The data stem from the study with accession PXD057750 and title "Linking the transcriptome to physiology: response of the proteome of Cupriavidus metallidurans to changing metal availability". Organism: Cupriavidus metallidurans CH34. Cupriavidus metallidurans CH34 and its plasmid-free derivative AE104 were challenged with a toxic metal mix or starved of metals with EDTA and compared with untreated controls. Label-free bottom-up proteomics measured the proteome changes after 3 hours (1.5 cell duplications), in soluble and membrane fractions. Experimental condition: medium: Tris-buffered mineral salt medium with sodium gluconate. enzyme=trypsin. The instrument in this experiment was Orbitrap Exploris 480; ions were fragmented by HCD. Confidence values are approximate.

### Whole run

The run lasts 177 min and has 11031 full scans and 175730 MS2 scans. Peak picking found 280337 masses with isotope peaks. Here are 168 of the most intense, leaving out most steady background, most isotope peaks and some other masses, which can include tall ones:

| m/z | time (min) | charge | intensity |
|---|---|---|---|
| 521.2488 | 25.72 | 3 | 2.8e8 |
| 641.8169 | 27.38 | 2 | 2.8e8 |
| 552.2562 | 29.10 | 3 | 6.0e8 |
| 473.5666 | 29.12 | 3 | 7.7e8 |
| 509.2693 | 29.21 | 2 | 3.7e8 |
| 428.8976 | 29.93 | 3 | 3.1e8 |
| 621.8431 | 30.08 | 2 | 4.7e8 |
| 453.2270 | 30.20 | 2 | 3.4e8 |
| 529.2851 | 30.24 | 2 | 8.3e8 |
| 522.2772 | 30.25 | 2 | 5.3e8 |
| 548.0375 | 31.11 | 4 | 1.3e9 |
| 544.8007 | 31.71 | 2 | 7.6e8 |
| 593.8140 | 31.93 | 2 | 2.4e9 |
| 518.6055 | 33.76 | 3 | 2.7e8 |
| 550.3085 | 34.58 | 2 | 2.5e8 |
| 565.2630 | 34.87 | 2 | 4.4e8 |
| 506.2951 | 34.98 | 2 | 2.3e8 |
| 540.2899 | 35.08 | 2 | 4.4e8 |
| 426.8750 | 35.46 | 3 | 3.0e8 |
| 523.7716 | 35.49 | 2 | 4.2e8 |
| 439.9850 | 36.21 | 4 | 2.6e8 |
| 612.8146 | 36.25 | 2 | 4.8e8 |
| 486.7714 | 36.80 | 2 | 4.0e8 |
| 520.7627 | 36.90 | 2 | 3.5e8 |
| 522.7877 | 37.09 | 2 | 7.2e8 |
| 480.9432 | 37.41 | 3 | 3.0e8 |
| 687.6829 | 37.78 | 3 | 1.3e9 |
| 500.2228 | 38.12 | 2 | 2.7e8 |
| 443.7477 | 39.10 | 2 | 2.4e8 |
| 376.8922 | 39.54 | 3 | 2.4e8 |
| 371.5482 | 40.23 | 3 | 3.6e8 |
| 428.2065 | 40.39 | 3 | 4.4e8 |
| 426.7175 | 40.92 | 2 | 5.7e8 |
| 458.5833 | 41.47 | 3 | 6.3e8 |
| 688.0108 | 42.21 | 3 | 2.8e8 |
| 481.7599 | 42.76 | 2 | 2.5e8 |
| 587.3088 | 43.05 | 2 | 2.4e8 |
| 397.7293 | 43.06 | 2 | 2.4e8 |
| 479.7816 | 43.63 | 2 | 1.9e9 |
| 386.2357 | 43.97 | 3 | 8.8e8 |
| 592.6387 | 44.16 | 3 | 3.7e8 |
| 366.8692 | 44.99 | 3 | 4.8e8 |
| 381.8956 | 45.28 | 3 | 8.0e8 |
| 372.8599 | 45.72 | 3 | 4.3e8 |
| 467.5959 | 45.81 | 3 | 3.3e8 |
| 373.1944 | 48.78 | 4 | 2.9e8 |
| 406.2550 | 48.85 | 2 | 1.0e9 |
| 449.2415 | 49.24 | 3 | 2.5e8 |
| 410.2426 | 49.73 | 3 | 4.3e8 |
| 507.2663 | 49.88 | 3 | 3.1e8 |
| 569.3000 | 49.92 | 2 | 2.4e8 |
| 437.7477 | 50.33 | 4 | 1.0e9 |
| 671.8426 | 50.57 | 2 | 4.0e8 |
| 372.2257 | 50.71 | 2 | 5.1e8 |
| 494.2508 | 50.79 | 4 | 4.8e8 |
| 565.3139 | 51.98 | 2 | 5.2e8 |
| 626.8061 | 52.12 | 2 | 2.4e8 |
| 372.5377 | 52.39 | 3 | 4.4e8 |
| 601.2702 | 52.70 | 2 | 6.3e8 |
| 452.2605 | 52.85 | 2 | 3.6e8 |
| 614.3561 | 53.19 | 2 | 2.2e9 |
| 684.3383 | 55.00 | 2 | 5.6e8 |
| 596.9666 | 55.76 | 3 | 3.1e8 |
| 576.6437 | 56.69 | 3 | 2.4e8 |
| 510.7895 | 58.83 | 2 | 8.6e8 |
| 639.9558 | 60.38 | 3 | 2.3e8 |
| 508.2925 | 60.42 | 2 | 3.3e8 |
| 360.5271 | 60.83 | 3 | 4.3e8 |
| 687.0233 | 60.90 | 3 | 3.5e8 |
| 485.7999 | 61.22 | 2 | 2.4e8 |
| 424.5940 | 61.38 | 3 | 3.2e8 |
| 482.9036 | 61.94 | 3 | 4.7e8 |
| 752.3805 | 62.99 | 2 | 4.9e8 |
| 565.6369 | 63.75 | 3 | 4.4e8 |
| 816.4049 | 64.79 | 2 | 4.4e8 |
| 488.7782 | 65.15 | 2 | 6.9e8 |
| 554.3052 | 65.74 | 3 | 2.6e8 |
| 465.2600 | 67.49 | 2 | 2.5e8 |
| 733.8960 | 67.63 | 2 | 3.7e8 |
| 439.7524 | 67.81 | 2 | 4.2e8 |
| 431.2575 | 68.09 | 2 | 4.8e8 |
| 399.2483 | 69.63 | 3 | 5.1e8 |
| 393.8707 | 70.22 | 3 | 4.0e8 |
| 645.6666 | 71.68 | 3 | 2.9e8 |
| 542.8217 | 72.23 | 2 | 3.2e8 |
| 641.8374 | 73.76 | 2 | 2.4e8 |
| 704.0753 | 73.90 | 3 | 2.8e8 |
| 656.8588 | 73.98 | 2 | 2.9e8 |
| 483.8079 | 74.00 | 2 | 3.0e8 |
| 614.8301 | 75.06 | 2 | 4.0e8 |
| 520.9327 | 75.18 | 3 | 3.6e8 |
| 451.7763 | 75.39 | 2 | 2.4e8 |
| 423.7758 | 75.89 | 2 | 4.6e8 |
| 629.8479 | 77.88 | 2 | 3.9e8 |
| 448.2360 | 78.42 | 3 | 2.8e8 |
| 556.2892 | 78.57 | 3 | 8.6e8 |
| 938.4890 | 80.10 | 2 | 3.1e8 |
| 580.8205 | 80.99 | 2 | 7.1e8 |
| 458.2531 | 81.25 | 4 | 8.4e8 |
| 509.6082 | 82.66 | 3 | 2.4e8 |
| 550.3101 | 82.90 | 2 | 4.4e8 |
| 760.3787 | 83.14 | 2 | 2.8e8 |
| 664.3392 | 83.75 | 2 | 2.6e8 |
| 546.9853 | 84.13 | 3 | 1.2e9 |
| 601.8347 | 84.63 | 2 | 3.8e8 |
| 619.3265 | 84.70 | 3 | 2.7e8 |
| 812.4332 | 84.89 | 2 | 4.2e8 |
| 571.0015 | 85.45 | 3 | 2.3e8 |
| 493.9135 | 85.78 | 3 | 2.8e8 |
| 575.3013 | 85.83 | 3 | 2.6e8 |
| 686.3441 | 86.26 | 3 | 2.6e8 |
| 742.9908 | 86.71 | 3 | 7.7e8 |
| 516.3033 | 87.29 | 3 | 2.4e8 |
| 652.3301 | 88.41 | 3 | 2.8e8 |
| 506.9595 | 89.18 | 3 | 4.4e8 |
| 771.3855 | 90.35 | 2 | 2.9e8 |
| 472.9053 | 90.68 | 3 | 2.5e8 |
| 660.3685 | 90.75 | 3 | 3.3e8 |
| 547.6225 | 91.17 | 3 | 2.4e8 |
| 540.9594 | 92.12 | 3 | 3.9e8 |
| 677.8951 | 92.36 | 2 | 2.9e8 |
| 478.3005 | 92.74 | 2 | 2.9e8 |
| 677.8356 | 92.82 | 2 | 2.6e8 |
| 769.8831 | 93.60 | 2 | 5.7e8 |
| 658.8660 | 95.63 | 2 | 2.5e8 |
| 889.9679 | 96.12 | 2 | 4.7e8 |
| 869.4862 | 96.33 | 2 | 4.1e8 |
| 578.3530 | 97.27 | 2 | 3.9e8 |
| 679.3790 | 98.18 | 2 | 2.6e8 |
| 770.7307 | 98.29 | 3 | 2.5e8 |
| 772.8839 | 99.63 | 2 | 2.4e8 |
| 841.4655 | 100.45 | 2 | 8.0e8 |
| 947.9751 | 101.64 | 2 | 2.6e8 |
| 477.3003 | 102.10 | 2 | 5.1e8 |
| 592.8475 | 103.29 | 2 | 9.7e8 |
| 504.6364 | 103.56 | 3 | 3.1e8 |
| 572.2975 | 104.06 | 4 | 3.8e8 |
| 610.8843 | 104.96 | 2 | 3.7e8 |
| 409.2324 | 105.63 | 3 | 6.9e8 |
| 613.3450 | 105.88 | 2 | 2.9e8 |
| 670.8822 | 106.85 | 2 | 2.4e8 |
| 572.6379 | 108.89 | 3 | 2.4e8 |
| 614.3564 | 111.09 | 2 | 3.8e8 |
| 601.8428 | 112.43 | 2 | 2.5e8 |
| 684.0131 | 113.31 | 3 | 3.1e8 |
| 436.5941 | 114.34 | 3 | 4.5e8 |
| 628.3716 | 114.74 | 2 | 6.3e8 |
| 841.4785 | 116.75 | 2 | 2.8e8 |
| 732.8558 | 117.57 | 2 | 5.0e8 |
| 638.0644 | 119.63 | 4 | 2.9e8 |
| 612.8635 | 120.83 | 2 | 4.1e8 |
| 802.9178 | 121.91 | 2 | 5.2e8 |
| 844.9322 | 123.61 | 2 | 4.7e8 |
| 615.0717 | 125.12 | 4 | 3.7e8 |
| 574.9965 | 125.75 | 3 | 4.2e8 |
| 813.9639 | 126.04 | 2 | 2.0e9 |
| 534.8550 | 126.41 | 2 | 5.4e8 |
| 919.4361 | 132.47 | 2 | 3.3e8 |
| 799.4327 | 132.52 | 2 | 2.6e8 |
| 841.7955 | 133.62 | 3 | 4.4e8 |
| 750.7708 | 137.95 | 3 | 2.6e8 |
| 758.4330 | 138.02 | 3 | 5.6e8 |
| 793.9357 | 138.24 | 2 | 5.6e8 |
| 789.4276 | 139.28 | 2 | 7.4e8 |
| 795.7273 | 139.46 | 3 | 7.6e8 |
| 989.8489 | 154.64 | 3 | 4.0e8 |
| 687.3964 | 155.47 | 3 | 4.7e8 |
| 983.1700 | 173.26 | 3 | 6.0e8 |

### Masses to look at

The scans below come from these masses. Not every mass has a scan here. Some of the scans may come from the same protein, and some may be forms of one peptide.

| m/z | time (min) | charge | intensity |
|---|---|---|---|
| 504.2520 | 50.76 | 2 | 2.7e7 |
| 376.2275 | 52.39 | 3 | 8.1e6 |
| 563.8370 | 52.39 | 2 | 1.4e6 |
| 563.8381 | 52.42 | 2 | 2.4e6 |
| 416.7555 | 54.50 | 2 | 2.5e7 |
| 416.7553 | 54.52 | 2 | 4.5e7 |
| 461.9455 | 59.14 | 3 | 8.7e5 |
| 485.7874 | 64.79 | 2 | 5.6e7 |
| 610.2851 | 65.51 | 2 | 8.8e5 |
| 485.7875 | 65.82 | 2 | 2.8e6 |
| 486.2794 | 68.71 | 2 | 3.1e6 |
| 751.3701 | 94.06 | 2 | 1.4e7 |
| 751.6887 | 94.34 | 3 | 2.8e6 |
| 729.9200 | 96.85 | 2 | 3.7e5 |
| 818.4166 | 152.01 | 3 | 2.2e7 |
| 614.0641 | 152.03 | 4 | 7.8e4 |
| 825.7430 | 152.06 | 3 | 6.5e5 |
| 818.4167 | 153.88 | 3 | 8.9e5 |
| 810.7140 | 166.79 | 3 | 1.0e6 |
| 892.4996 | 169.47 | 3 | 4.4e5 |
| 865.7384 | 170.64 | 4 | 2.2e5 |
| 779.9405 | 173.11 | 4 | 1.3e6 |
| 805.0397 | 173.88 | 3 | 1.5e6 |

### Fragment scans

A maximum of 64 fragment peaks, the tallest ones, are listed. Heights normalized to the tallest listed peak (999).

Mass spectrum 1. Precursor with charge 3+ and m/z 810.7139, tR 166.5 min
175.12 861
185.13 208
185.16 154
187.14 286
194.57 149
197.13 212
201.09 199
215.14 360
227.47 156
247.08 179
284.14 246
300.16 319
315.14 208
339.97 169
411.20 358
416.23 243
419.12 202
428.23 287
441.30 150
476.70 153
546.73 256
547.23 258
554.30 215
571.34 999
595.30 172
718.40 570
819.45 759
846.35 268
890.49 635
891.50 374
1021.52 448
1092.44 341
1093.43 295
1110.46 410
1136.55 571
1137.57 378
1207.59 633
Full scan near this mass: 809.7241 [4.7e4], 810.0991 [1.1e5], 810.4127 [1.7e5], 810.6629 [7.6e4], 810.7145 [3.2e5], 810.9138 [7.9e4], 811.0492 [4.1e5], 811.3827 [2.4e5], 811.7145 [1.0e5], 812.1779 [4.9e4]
Possible identities: {"QWIMGDDYTIADMATFPWIR": "99%"}
Source protein: Glutathione S-transferase enzyme with thioredoxin-like domain protein (gst, Q1LDI5)
Peak annotations: y1 at 175.12, int IA at 185.13, int TI-CO at 187.14, int TI-H2O at 197.13, int TI at 215.14, int DM at 247.08, int PW at 284.14, int IAD at 300.16, b2 at 315.14, b3-NH3 at 411.20, b3 at 428.23, y4-NH3 at 554.30, y4 at 571.34, y10-H2O++ at 595.30, y5 at 718.40, y6 at 819.45, b7 at 846.35, y7 at 890.49, y8 at 1021.52, b9-H2O at 1092.44, b9-NH3 at 1093.43, b9 at 1110.46, y9 at 1136.55, y10 at 1207.59

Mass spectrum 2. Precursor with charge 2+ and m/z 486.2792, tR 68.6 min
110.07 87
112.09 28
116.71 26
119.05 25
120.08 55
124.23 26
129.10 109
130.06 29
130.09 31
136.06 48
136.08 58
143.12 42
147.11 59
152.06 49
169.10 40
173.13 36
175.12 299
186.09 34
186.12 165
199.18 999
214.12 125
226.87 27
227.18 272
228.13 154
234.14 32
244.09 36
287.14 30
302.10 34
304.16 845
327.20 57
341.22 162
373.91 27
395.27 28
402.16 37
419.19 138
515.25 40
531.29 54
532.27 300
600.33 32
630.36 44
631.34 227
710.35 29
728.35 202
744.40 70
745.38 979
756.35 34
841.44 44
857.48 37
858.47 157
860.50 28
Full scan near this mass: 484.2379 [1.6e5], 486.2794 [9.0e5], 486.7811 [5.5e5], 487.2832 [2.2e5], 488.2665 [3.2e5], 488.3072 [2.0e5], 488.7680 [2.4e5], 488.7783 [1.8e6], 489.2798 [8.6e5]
Possible identities: {"LLNVLN[Deamidated]ER": "99%"}
Source protein: Glutathione S-transferase enzyme with thioredoxin-like domain protein (gst, Q1LDI5)
Peak annotations: imm. R-NH3 at 112.09, y1 at 175.12, int NV-CO at 186.12, a2 at 199.18, int NV at 214.12, b2 at 227.18, int LN at 228.13, y2-NH3 at 287.14, y2 at 304.16, int LNV at 327.20, b3 at 341.22, y3-NH3 at 402.16, y3 at 419.19, y4-NH3 at 515.25, y4 at 532.27, y5 at 631.34, y6-NH3 at 728.35, y6 at 745.38, y7-NH3 at 841.44, y7 at 858.47

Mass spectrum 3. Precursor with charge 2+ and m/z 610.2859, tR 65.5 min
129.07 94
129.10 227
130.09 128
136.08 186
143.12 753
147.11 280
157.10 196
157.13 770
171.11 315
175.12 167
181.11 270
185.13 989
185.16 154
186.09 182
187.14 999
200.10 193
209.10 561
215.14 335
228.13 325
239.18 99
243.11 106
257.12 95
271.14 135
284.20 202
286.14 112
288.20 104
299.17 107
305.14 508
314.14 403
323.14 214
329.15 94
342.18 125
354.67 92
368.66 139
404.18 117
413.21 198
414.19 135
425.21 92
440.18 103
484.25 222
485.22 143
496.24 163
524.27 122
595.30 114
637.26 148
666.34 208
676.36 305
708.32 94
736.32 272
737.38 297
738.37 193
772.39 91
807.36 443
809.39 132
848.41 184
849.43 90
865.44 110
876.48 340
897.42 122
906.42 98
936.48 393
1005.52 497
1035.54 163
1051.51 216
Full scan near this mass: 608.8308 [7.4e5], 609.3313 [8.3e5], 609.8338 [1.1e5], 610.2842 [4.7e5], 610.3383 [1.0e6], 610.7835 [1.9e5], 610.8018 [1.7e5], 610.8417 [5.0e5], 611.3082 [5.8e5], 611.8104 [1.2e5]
Possible identities: not identified
Some peaks fit a peptide that may have been co-isolated: ALVAQAAADYVK [z=2] - y1 at 147.11, b2 at 185.13, b3 at 284.20, y4 at 524.27, y5 at 595.30, y6 at 666.34, y7 at 737.38, y8 at 865.44, y9 at 936.48

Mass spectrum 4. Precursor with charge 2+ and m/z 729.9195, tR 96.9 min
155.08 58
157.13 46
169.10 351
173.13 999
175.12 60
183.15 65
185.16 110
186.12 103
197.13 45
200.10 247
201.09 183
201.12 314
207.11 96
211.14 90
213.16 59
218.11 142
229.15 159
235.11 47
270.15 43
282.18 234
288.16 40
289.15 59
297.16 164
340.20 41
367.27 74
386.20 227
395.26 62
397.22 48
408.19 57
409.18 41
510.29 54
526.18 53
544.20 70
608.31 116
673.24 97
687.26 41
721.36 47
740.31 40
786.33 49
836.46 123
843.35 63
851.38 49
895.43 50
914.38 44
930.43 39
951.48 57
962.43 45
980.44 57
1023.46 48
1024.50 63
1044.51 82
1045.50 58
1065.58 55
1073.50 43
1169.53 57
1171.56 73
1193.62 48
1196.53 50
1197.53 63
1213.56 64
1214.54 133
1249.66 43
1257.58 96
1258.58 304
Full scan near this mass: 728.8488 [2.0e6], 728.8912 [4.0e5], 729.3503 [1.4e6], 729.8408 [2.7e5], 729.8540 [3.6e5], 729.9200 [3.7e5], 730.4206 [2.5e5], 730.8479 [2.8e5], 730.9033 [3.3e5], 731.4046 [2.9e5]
Possible identities: {"IPAILDPNGPGGKPL": "90%"}
Source protein: Glutathione S-transferase enzyme with thioredoxin-like domain protein (gst, Q1LDI5)
Peak annotations: a2 at 183.15, b2 at 211.14, y2 at 229.15, b3 at 282.18, a4 at 367.27, b4 at 395.26, y9 at 836.46, y10 at 951.48

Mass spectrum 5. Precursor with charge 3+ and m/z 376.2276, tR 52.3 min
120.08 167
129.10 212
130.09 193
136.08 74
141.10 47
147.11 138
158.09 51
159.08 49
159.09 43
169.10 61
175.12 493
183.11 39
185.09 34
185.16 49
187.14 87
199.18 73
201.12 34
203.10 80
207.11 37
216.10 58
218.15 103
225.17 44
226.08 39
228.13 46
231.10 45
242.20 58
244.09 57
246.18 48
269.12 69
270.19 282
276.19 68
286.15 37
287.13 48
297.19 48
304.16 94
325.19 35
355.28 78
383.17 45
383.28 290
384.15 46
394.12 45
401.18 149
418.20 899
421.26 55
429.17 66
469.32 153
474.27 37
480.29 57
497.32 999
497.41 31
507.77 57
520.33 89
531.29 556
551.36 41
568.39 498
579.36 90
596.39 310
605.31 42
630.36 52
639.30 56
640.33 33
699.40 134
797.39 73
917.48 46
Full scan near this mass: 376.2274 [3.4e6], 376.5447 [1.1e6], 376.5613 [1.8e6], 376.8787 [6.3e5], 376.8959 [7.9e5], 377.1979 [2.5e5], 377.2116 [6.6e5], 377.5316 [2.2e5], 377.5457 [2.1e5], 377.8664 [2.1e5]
Possible identities: {"RLLNVLNER": "99%"}
Source protein: Glutathione S-transferase enzyme with thioredoxin-like domain protein (gst, Q1LDI5)
Peak annotations: y1-NH3 at 158.09, y1 at 175.12, int NE-CO at 216.10, int NE-H2O at 226.08, int LN at 228.13, a2 at 242.20, int NE at 244.09, b2 at 270.19, y2-H2O at 286.15, y2-NH3 at 287.13, y2 at 304.16, a3 at 355.28, b3 at 383.28, y3-NH3 at 401.18, y3 at 418.20, a4 at 469.32, b4-NH3 at 480.29, b4 at 497.32, y4 at 531.29, a5 at 568.39, b5-NH3 at 579.36, b5 at 596.39, y5 at 630.36

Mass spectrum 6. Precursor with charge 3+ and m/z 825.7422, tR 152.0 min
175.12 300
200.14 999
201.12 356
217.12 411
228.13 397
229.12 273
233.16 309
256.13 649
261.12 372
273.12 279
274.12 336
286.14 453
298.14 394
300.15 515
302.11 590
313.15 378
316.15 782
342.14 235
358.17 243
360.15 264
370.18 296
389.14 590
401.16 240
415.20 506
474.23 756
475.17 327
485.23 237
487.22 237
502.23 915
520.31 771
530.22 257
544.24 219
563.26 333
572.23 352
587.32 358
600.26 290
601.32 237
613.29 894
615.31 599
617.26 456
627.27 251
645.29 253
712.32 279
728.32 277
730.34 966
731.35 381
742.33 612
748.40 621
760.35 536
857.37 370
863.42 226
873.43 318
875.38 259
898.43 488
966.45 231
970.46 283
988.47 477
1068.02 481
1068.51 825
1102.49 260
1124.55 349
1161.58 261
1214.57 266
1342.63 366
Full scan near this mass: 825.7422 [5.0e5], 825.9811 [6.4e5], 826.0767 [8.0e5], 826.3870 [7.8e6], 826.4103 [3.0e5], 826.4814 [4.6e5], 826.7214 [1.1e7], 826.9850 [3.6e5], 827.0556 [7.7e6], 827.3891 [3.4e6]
Possible identities: {"NLLGFYEAGDLVGIQDFPEVTR plus a sodium ion in place of a proton (+21.982 Da), site not determined": "40%", "other": "60%"}
Source protein: Glutathione S-transferase enzyme with thioredoxin-like domain protein (gst, Q1LDI5), if the peptide is right
Peak annotations: y1 at 175.12, a2 at 200.14, b2 at 228.13, y5 at 601.32, y6 at 748.40, y7 at 863.42, y19++ at 1068.02, y19++ isotope at 1068.51, b10 at 1102.49, y20++ at 1124.55, y10 at 1161.58

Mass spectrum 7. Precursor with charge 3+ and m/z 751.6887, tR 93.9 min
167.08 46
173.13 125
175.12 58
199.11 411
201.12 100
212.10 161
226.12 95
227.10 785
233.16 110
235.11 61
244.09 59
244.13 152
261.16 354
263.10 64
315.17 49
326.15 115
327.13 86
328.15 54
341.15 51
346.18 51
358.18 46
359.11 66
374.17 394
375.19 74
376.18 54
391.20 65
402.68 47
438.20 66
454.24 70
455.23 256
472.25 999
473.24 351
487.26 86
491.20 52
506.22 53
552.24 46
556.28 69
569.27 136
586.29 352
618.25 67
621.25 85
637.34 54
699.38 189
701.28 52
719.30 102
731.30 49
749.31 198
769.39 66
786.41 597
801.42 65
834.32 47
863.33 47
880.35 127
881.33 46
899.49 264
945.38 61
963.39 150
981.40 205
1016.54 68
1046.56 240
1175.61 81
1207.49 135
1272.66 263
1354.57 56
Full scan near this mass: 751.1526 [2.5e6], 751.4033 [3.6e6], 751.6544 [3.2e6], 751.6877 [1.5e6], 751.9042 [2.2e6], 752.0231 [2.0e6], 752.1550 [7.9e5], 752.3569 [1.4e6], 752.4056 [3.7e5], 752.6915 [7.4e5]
Possible identities: {"FDKN[Deamidated]DQMTPEFLSLNPNNK": "98%"}
Source protein: Glutathione S-transferase enzyme with thioredoxin-like domain protein (gst, Q1LDI5)
Peak annotations: int LS-CO at 173.13, int TP at 199.11, int LS at 201.12, int NP at 212.10, int PE at 227.10, a2 at 235.11, int DQ at 244.09, y2-NH3 at 244.13, y2 at 261.16, b2 at 263.10, int SLN at 315.17, int NPN at 326.15, int TPE at 328.15, b3-NH3 at 374.17, b3 at 391.20, y4-H2O at 454.24, y4-NH3 at 455.23, y4 at 472.25, b8++ at 491.20, b4 at 506.22, y5-NH3 at 569.27, y5 at 586.29, b5 at 621.25, y6 at 699.38, b6-H2O at 731.30, b6 at 749.31, y7-NH3 at 769.39, y7 at 786.41, b7-NH3 at 863.33, b7 at 880.35, y8 at 899.49, b8-H2O at 963.39, b8 at 981.40, y9 at 1046.56, y10 at 1175.61, b10 at 1207.49, y11 at 1272.66, b11 at 1354.57

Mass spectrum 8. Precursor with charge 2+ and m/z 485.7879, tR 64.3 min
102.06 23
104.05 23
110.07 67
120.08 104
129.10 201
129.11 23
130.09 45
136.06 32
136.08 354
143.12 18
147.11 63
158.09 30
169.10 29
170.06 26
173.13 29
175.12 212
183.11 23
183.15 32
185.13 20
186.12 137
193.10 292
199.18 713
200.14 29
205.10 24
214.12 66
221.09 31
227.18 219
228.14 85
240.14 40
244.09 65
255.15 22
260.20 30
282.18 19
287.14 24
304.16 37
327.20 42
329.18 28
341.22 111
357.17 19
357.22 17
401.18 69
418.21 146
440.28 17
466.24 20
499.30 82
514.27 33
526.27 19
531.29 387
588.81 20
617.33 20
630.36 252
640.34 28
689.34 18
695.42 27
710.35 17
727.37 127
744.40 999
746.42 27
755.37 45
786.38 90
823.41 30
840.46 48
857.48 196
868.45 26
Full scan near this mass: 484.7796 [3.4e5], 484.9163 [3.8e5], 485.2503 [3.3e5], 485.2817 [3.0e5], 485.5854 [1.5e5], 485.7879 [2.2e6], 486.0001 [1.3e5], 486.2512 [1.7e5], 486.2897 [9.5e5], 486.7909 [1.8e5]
Compared with scan 2, this peptide measures about 0.98 Da lighter. The peaks in common include that scan's b2, b3, y1 and y2. Moved by the same mass: scan 2's y3 to 418.21, y4 to 531.29, y5 to 630.36, y6 to 744.40, y7 to 857.48.
Possible identities: {"LLNVLNER": "99%"}
Source protein: Glutathione S-transferase enzyme with thioredoxin-like domain protein (gst, Q1LDI5)
Peak annotations: imm. E at 102.06, imm. R at 129.11, y1-NH3 at 158.09, y1 at 175.12, int NV-CO at 186.12, a2 at 199.18, int LN-CO at 200.14, int NV at 214.12, b2 at 227.18, int LN at 228.14, int NE at 244.09, y2-NH3 at 287.14, y2 at 304.16, int LNV at 327.20, b3 at 341.22, y3-NH3 at 401.18, y3 at 418.21, b4 at 440.28, y4-NH3 at 514.27, y4 at 531.29, y5 at 630.36, y6-NH3 at 727.37, y6 at 744.40, y7-NH3 at 840.46, y7 at 857.48

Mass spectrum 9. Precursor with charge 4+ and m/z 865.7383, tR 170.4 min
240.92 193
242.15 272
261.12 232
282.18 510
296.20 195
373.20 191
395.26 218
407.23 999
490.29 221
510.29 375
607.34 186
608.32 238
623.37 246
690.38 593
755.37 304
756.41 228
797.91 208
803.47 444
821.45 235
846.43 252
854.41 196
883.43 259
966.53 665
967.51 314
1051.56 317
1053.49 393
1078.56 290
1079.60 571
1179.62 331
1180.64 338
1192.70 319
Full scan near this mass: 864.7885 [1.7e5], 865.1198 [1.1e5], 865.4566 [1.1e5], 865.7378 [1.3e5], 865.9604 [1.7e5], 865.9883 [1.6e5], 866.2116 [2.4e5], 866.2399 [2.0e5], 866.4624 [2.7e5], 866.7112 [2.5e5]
Possible identities: {"IPAILDPNGPGGKPLALWESGAILLYLAEK[Carbamidomethyl]TGK": "35%", "other": "65%"}
Source protein: Glutathione S-transferase enzyme with thioredoxin-like domain protein (gst, Q1LDI5), if the peptide is right
Peak annotations: b3 at 282.18, b4 at 395.26, y4 at 490.29, int PAILD at 510.29, b13-NH3++ at 607.34, b6 at 623.37, y6 at 690.38, y7 at 803.47, y8 at 966.53, y9 at 1079.60, y10 at 1192.70

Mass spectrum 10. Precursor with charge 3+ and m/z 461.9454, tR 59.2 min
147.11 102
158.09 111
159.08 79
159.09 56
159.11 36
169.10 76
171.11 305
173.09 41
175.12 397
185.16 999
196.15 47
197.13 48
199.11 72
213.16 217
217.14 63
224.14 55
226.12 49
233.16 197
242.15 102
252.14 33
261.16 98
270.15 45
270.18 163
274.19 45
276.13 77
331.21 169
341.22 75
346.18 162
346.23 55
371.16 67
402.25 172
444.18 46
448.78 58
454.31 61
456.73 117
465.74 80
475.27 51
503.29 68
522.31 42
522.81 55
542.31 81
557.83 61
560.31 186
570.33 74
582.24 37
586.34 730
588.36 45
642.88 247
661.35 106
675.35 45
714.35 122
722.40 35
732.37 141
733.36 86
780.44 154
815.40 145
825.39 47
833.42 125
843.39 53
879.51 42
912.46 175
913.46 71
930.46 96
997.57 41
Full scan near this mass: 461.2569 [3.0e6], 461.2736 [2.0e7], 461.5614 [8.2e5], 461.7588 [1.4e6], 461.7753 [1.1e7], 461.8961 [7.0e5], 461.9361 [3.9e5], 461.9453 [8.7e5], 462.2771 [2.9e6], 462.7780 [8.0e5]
Possible identities: {"VLGAFVARPAVQR": "99%"}
Source protein: Glutathione S-transferase enzyme with thioredoxin-like domain protein (gst, Q1LDI5)
Peak annotations: y1-NH3 at 158.09, int PA at 169.10, int LG at 171.11, y1 at 175.12, a2 at 185.16, b2 at 213.16, int LGA at 242.15, b3 at 270.18, int GAF at 276.13, b4 at 341.22, y3 at 402.25, y8++ at 448.78, y9++ at 522.31, y9++ isotope at 522.81, y10++ at 557.83, y5 at 570.33, y11++ at 586.34, y12++ at 642.88, y8-NH3 at 879.51

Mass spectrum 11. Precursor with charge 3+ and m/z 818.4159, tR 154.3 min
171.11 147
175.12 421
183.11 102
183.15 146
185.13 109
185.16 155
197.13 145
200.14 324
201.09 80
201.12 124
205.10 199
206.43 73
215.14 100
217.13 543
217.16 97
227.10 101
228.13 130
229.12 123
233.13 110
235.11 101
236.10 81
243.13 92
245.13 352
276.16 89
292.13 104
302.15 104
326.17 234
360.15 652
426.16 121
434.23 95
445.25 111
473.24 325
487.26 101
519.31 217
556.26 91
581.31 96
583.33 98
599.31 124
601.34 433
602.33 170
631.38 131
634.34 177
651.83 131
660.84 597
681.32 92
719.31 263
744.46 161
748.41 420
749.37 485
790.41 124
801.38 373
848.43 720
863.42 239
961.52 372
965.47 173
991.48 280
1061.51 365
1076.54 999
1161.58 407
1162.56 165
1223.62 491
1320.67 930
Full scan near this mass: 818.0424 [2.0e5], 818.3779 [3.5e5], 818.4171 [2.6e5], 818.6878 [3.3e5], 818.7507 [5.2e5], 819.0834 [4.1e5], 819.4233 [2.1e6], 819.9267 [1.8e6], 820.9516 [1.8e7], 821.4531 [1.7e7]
Possible identities: {"NLLGFYEAGDLVGIQDFPEVTR": "90%"}
Source protein: Glutathione S-transferase enzyme with thioredoxin-like domain protein (gst, Q1LDI5)
Peak annotations: y1 at 175.12, a2 at 200.14, b2 at 228.13, y2 at 276.16, int PEV at 326.17, int DFP at 360.15, int FPEV at 473.24, y4-NH3 at 487.26, y10++ at 581.31, y5-H2O at 583.33, y5 at 601.34, y6 at 748.41, y7 at 863.42, b9 at 965.47, y8 at 991.48, y10 at 1161.58

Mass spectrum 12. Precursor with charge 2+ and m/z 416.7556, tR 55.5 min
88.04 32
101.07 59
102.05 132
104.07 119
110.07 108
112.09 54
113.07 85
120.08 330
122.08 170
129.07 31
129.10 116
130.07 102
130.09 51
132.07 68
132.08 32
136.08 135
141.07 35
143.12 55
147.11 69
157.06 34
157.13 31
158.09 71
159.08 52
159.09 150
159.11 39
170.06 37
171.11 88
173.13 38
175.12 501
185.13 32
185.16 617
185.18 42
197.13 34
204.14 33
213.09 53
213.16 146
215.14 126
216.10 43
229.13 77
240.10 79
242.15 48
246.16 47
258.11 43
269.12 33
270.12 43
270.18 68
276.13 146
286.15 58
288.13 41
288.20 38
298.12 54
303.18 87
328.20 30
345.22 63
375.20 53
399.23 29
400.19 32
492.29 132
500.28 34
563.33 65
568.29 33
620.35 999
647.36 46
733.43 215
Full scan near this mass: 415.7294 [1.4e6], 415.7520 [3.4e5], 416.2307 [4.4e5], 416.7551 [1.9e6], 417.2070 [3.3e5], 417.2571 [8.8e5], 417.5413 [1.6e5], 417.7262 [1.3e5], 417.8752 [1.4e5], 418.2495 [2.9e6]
Compared with scan 10, the neutral mass is about 551.32 Da lighter. The peaks in common include scan 10's b2, b3 and y1.
Possible identities: {"VLGAFVAR": "99%"}
Source protein: Glutathione S-transferase enzyme with thioredoxin-like domain protein (gst, Q1LDI5)
Peak annotations: int GA-CO at 101.07, imm. R-NH3 at 112.09, imm. F at 120.08, int GA at 129.07, int LG-CO at 143.12, y1-NH3 at 158.09, int LG at 171.11, y1 at 175.12, a2 at 185.16, b2 at 213.16, y2-NH3 at 229.13, int LGA at 242.15, y2 at 246.16, b3 at 270.18, int GAF at 276.13, y3-NH3 at 328.20, y3 at 345.22, int GAFV at 375.20, y4 at 492.29, y5 at 563.33, y6 at 620.35, y7 at 733.43

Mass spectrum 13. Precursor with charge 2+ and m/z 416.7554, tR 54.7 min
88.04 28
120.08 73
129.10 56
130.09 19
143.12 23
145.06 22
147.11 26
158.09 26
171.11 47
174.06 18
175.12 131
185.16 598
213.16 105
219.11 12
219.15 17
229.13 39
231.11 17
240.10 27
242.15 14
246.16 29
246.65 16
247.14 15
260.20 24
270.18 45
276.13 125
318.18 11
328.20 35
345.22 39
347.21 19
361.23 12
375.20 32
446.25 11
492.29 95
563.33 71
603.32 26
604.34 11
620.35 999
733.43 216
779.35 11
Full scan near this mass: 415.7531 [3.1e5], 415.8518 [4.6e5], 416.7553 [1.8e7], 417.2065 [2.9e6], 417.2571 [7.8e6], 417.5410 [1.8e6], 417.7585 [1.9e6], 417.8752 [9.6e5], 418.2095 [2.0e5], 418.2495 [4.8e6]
Same precursor as scan 12. Recurring here: that scan's b3, y1, y2, y3, y4, y5, y6 and y7.
Possible identities: {"VLGAFVAR": "99%"}
Source protein: Glutathione S-transferase enzyme with thioredoxin-like domain protein (gst, Q1LDI5)
Peak annotations: imm. F at 120.08, int LG-CO at 143.12, y1-NH3 at 158.09, int LG at 171.11, y1 at 175.12, a2 at 185.16, b2 at 213.16, int AF at 219.11, int FV-CO at 219.15, y2-NH3 at 229.13, int LGA at 242.15, y2 at 246.16, y4++ at 246.65, int FV at 247.14, b3 at 270.18, int GAF at 276.13, int AFV at 318.18, y3-NH3 at 328.20, y3 at 345.22, int GAFV at 375.20, y4 at 492.29, y5 at 563.33, y6-NH3 at 603.32, y6 at 620.35, y7 at 733.43

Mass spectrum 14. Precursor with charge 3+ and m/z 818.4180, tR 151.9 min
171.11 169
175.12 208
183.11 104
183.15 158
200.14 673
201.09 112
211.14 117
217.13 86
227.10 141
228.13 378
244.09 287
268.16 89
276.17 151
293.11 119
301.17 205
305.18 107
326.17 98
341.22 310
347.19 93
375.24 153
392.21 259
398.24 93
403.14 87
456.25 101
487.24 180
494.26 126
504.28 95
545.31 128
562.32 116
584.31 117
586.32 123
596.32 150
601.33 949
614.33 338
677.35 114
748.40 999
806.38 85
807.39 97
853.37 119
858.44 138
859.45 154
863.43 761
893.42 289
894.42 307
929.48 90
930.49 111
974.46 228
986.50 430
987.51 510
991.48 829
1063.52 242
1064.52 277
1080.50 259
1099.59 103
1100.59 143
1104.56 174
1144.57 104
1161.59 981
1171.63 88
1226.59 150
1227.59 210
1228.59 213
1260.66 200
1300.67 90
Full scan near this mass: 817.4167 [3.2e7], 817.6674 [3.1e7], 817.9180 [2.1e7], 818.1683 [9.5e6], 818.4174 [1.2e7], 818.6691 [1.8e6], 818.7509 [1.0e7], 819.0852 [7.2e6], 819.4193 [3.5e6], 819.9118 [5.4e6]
The same precursor as scan 11, but 2 min earlier. The peaks in common include scan 11's b2, y1, y2, y5, y6, y7, y8 and y10.
Possible identities: {"NLLGFYEAGDLVGIQDFPEVTR": "99%"}
Source protein: Glutathione S-transferase enzyme with thioredoxin-like domain protein (gst, Q1LDI5)
Peak annotations: int LG at 171.11, y1 at 175.12, a2 at 200.14, int EA at 201.09, int PE at 227.10, b2 at 228.13, int QD at 244.09, y2 at 276.17, int YE at 293.11, y5++ at 301.17, int PEV at 326.17, b3 at 341.22, y3 at 375.24, b4 at 398.24, y8-H2O++ at 487.24, y4 at 504.28, b5 at 545.31, y5-NH3 at 584.31, y5 at 601.33, y6 at 748.40, y7 at 863.43, y8-NH3 at 974.46, y8 at 991.48, b10 at 1080.50, y9 at 1104.56, y10-NH3 at 1144.57, y10 at 1161.59, y11 at 1260.66
Further peaks fit a co-eluting peptide: RAVEGTPFAGLAEQMTGPLIYGISEDAVSSAK [z=4] - y3 at 305.18, y4 at 392.21, y6 at 562.32, b6 at 614.33, y7 at 677.35, b8 at 858.44, y9 at 893.42, b9 at 929.48, b10 at 986.50, y11 at 1063.52, b11 at 1099.59, y12 at 1226.59

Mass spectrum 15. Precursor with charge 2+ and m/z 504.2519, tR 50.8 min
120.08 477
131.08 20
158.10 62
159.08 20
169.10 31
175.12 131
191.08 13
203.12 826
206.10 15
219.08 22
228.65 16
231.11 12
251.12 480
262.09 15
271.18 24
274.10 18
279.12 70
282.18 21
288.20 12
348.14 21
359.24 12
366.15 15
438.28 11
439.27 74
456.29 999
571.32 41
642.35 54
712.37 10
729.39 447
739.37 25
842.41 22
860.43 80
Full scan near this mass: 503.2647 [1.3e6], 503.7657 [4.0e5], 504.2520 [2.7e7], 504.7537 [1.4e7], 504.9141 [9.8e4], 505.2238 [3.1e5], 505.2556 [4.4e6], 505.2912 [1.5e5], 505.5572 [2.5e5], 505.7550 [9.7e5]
Possible identities: {"FMSADPALR": "99%"}
Source protein: Glutathione S-transferase enzyme with thioredoxin-like domain protein (gst, Q1LDI5)
Peak annotations: imm. F at 120.08, int SA-CO at 131.08, int SA at 159.08, int PA at 169.10, y1 at 175.12, int MS-CO at 191.08, int MS at 219.08, y4++ at 228.65, a2 at 251.12, y2-NH3 at 271.18, int SAD at 274.10, b2 at 279.12, int PAL at 282.18, y2 at 288.20, b3-H2O at 348.14, y3 at 359.24, b3 at 366.15, y4-H2O at 438.28, y4-NH3 at 439.27, y4 at 456.29, y5 at 571.32, y6 at 642.35, y7-NH3 at 712.37, y7 at 729.39, y8 at 860.43

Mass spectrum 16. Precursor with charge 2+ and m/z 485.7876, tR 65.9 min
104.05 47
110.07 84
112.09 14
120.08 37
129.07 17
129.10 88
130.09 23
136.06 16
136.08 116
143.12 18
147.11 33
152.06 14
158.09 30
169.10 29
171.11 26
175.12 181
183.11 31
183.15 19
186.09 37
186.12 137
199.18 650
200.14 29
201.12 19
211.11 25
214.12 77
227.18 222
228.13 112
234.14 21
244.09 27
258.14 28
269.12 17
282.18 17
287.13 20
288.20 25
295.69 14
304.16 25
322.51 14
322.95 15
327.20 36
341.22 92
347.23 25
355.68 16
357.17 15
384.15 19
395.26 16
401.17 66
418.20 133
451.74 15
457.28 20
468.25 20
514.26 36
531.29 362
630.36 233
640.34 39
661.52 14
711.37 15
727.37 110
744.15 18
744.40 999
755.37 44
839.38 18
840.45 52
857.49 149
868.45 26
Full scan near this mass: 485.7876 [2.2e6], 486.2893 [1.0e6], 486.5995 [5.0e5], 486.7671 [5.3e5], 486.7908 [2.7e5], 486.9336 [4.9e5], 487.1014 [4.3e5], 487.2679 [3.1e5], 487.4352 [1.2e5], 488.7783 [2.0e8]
The same precursor as scan 8, but 2 min later. Shared peaks include that scan's b3, y1, y2, y3, y4, y5, y6 and y7.
Possible identities: {"LLNVLNER": "99%"}
Source protein: Glutathione S-transferase enzyme with thioredoxin-like domain protein (gst, Q1LDI5)
Peak annotations: imm. R-NH3 at 112.09, y1-NH3 at 158.09, y1 at 175.12, int NV-CO at 186.12, a2 at 199.18, int LN-CO at 200.14, int NV at 214.12, b2 at 227.18, int LN at 228.13, int NE at 244.09, y2-NH3 at 287.13, y2 at 304.16, int LNV at 327.20, b3 at 341.22, int LNE at 357.17, y3-NH3 at 401.17, y3 at 418.20, y4-NH3 at 514.26, y4 at 531.29, y5 at 630.36, y6-NH3 at 727.37, y6 at 744.40, y7-NH3 at 840.45, y7 at 857.49

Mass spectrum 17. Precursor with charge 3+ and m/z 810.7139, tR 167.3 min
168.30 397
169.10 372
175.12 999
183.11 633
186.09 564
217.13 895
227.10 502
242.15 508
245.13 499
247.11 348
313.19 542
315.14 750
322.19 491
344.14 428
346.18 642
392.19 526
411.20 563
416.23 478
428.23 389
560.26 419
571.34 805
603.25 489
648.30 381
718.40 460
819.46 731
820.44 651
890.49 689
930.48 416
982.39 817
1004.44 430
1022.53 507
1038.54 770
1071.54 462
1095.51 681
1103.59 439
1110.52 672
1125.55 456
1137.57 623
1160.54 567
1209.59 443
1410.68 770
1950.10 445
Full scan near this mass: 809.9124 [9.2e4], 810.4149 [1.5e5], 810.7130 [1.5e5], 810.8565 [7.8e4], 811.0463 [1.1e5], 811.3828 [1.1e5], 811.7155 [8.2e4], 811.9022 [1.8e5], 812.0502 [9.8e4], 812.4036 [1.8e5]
The same precursor as scan 1. The peaks in common include that scan's b2, b3, y1, y4, y5, y6 and y7.
Possible identities: {"QWIMGDDYTIADMATFPWIR": "90%"}
Source protein: Glutathione S-transferase enzyme with thioredoxin-like domain protein (gst, Q1LDI5)
Peak annotations: y1 at 175.12, b2 at 315.14, int TFP at 346.18, b3-NH3 at 411.20, b3 at 428.23, y9-NH3++ at 560.26, y4 at 571.34, y5 at 718.40, y6 at 819.46, y7 at 890.49

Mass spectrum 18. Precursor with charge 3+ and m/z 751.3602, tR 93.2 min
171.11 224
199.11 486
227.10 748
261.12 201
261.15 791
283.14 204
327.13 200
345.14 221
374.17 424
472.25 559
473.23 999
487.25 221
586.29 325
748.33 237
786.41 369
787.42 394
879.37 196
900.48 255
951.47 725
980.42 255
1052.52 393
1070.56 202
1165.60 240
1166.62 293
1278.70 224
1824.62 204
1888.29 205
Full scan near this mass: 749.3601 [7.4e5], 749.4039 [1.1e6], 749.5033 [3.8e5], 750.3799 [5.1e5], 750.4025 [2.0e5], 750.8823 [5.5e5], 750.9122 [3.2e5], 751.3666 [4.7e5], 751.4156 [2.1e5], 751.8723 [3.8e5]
Relative to scan 7, the neutral mass is about 0.99 Da lighter. Shared peaks include scan 7's y2, y4, y5 and y7. Moved by the same mass: that scan's b6 to 748.33, b7 to 879.37, b8 to 980.42.
Possible identities: {"FDKNDQMTPEFLSLNPNNK": "90%"}
Source protein: Glutathione S-transferase enzyme with thioredoxin-like domain protein (gst, Q1LDI5)
Peak annotations: y2 at 261.15, b3-NH3 at 374.17, y4 at 472.25, int PEFL at 487.25, y5 at 586.29, b6 at 748.33, y7 at 786.41, b7 at 879.37, b8 at 980.42

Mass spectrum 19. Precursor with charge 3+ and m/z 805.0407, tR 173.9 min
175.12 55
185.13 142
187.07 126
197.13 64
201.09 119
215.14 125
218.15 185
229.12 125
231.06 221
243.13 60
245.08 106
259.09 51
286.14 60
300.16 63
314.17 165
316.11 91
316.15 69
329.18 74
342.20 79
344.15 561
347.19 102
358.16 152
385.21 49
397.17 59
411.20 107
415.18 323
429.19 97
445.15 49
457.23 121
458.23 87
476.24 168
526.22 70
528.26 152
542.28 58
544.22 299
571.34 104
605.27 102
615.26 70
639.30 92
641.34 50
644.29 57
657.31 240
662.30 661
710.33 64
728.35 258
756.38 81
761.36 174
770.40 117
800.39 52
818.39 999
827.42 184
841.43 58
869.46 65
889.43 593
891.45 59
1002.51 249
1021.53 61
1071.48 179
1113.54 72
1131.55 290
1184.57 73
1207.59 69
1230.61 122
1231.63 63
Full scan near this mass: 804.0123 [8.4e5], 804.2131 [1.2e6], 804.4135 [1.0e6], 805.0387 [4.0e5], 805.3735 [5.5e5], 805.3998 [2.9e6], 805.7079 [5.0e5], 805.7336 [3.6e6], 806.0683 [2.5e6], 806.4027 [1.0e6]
Compared with scan 1, the neutral mass is about 17.02 Da lighter. Shared peaks include scan 1's y1, y4, y8 and y10. Shifted by that mass: scan 1's b3 to 411.20.
Possible identities: {"[Gln->pyro-Glu]-QWIMGDDYTIADMATFPWIR": "65%", "other": "35%"}
Source protein: Glutathione S-transferase enzyme with thioredoxin-like domain protein (gst, Q1LDI5), if the peptide is right
Peak annotations: y1 at 175.12, b3 at 411.20, y4 at 571.34, y8 at 1021.53, y10 at 1207.59

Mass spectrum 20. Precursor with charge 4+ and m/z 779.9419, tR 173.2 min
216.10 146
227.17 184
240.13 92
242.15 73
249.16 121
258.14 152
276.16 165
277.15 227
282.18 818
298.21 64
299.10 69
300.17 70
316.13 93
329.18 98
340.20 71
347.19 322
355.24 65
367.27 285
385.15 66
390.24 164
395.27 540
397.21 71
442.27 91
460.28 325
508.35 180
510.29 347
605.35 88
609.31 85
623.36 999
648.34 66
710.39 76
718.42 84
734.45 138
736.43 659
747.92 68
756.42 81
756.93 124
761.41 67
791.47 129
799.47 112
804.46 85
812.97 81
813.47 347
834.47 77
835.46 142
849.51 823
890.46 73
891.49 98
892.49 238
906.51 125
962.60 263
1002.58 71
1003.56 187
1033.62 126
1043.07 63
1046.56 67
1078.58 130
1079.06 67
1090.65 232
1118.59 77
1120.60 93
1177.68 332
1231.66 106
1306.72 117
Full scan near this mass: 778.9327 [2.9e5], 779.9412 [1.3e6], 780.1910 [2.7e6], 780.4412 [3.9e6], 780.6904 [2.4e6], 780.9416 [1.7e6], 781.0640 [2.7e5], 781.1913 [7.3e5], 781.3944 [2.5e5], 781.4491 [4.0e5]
Possible identities: {"IPAILDPNGPGGKPLALWESGAILLYLAEK": "99%"}
Source protein: Glutathione S-transferase enzyme with thioredoxin-like domain protein (gst, Q1LDI5)
Peak annotations: int SGA at 216.10, int IL at 227.17, int GAI at 242.15, int LY-CO at 249.16, y2-H2O at 258.14, y2 at 276.16, int LY at 277.15, b3 at 282.18, int AIL at 298.21, int WE at 316.13, y3-H2O at 329.18, int PGGK at 340.20, y3 at 347.19, int GAIL at 355.24, a4 at 367.27, b4 at 395.27, y4-H2O at 442.27, y4 at 460.28, b5 at 508.35, int PAILD at 510.29, y20+++ at 710.39, y6-H2O at 718.42, y6 at 736.43, b16-NH3++ at 747.92, b16++ at 756.42, b16++ isotope at 756.93, b17-NH3++ at 804.46, b17++ at 812.97, b8 at 834.47, y7 at 849.51, b9 at 891.49, y8 at 962.60, y9 at 1033.62, y10 at 1090.65, y11 at 1177.68, y12 at 1306.72

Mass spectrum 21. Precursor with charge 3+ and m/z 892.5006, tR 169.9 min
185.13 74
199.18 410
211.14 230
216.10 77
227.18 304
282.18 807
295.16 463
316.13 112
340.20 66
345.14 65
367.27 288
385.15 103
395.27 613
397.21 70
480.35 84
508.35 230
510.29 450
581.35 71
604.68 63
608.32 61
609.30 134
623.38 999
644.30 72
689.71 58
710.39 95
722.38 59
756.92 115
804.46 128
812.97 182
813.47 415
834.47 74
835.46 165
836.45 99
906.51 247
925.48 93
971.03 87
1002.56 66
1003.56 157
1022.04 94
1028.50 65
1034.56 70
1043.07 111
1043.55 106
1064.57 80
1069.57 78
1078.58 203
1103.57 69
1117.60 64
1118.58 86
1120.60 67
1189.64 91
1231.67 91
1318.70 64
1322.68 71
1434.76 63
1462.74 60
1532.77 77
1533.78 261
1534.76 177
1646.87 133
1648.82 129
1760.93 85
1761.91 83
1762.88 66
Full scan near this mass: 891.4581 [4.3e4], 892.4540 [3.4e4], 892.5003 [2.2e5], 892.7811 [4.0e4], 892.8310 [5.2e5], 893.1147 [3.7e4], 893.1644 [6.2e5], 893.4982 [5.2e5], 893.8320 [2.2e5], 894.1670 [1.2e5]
Compared with scan 20, the neutral mass is about 441.26 Da lighter. Recurring here: scan 20's b3, b4, b5, b8 and b17++. Shifted by that mass: scan 20's y6 to 295.16 (y2 here).
Possible identities: {"IPAILDPNGPGGKPLALWESGAILLY": "90%"}
Source protein: Glutathione S-transferase enzyme with thioredoxin-like domain protein (gst, Q1LDI5)
Peak annotations: b2 at 211.14, int SGA at 216.10, b3 at 282.18, y2 at 295.16, int PGGK at 340.20, int ESGA at 345.14, a4 at 367.27, b4 at 395.27, a5 at 480.35, b5 at 508.35, int PAILD at 510.29, int PLALW at 581.35, b6 at 623.38, int PLALWE at 710.39, b17-NH3++ at 804.46, b17++ at 812.97, b8 at 834.47, b22-NH3++ at 1069.57

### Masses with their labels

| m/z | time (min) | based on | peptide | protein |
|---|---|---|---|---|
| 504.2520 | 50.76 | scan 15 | FMSADPALR | gst |
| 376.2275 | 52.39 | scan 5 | RLLNVLNER | gst |
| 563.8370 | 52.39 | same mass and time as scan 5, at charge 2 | RLLNVLNER | gst |
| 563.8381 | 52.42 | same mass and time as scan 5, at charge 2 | RLLNVLNER | gst |
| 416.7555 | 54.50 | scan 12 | VLGAFVAR | gst |
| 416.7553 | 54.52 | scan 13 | VLGAFVAR | gst |
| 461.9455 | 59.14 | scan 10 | VLGAFVARPAVQR | gst |
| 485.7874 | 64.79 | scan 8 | LLNVLNER | gst |
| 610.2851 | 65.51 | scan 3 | no label | - |
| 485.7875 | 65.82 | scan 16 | LLNVLNER | gst |
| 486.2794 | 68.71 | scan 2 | LLNVLN[Deamidated]ER | gst |
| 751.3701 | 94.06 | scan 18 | FDKNDQMTPEFLSLNPNNK | gst |
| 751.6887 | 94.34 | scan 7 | FDKN[Deamidated]DQMTPEFLSLNPNNK | gst |
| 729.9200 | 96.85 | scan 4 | IPAILDPNGPGGKPL | gst |
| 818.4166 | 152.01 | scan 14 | NLLGFYEAGDLVGIQDFPEVTR | gst |
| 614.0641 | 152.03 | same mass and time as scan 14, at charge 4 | NLLGFYEAGDLVGIQDFPEVTR | gst |
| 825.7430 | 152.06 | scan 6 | NLLGFYEAGDLVGIQDFPEVTR with a sodium ion in place of a proton (+21.982 Da); the site is not settled (only a guess) | gst, if the peptide is right |
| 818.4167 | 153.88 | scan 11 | NLLGFYEAGDLVGIQDFPEVTR | gst |
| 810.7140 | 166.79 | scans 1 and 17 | QWIMGDDYTIADMATFPWIR | gst |
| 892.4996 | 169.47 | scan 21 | IPAILDPNGPGGKPLALWESGAILLY | gst |
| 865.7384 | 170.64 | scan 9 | IPAILDPNGPGGKPLALWESGAILLYLAEK[Carbamidomethyl]TGK (only a guess) | gst, if the peptide is right |
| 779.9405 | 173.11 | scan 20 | IPAILDPNGPGGKPLALWESGAILLYLAEK | gst |
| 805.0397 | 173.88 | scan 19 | [Gln->pyro-Glu]-QWIMGDDYTIADMATFPWIR (uncertain) | gst, if the peptide is right |

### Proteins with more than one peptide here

- Scans 1, 2, 4, 5, 7, 8, 10, 11, 12, 13, 14, 15, 16, 17, 18, 20 and 21: 11 peptides of Glutathione S-transferase enzyme with thioredoxin-like domain protein (gst, Q1LDI5). These scans cover residues 52-100, 104-112, 159-167 and 172-226 of its 235 residues. Scans 6, 9 and 19 may belong here too.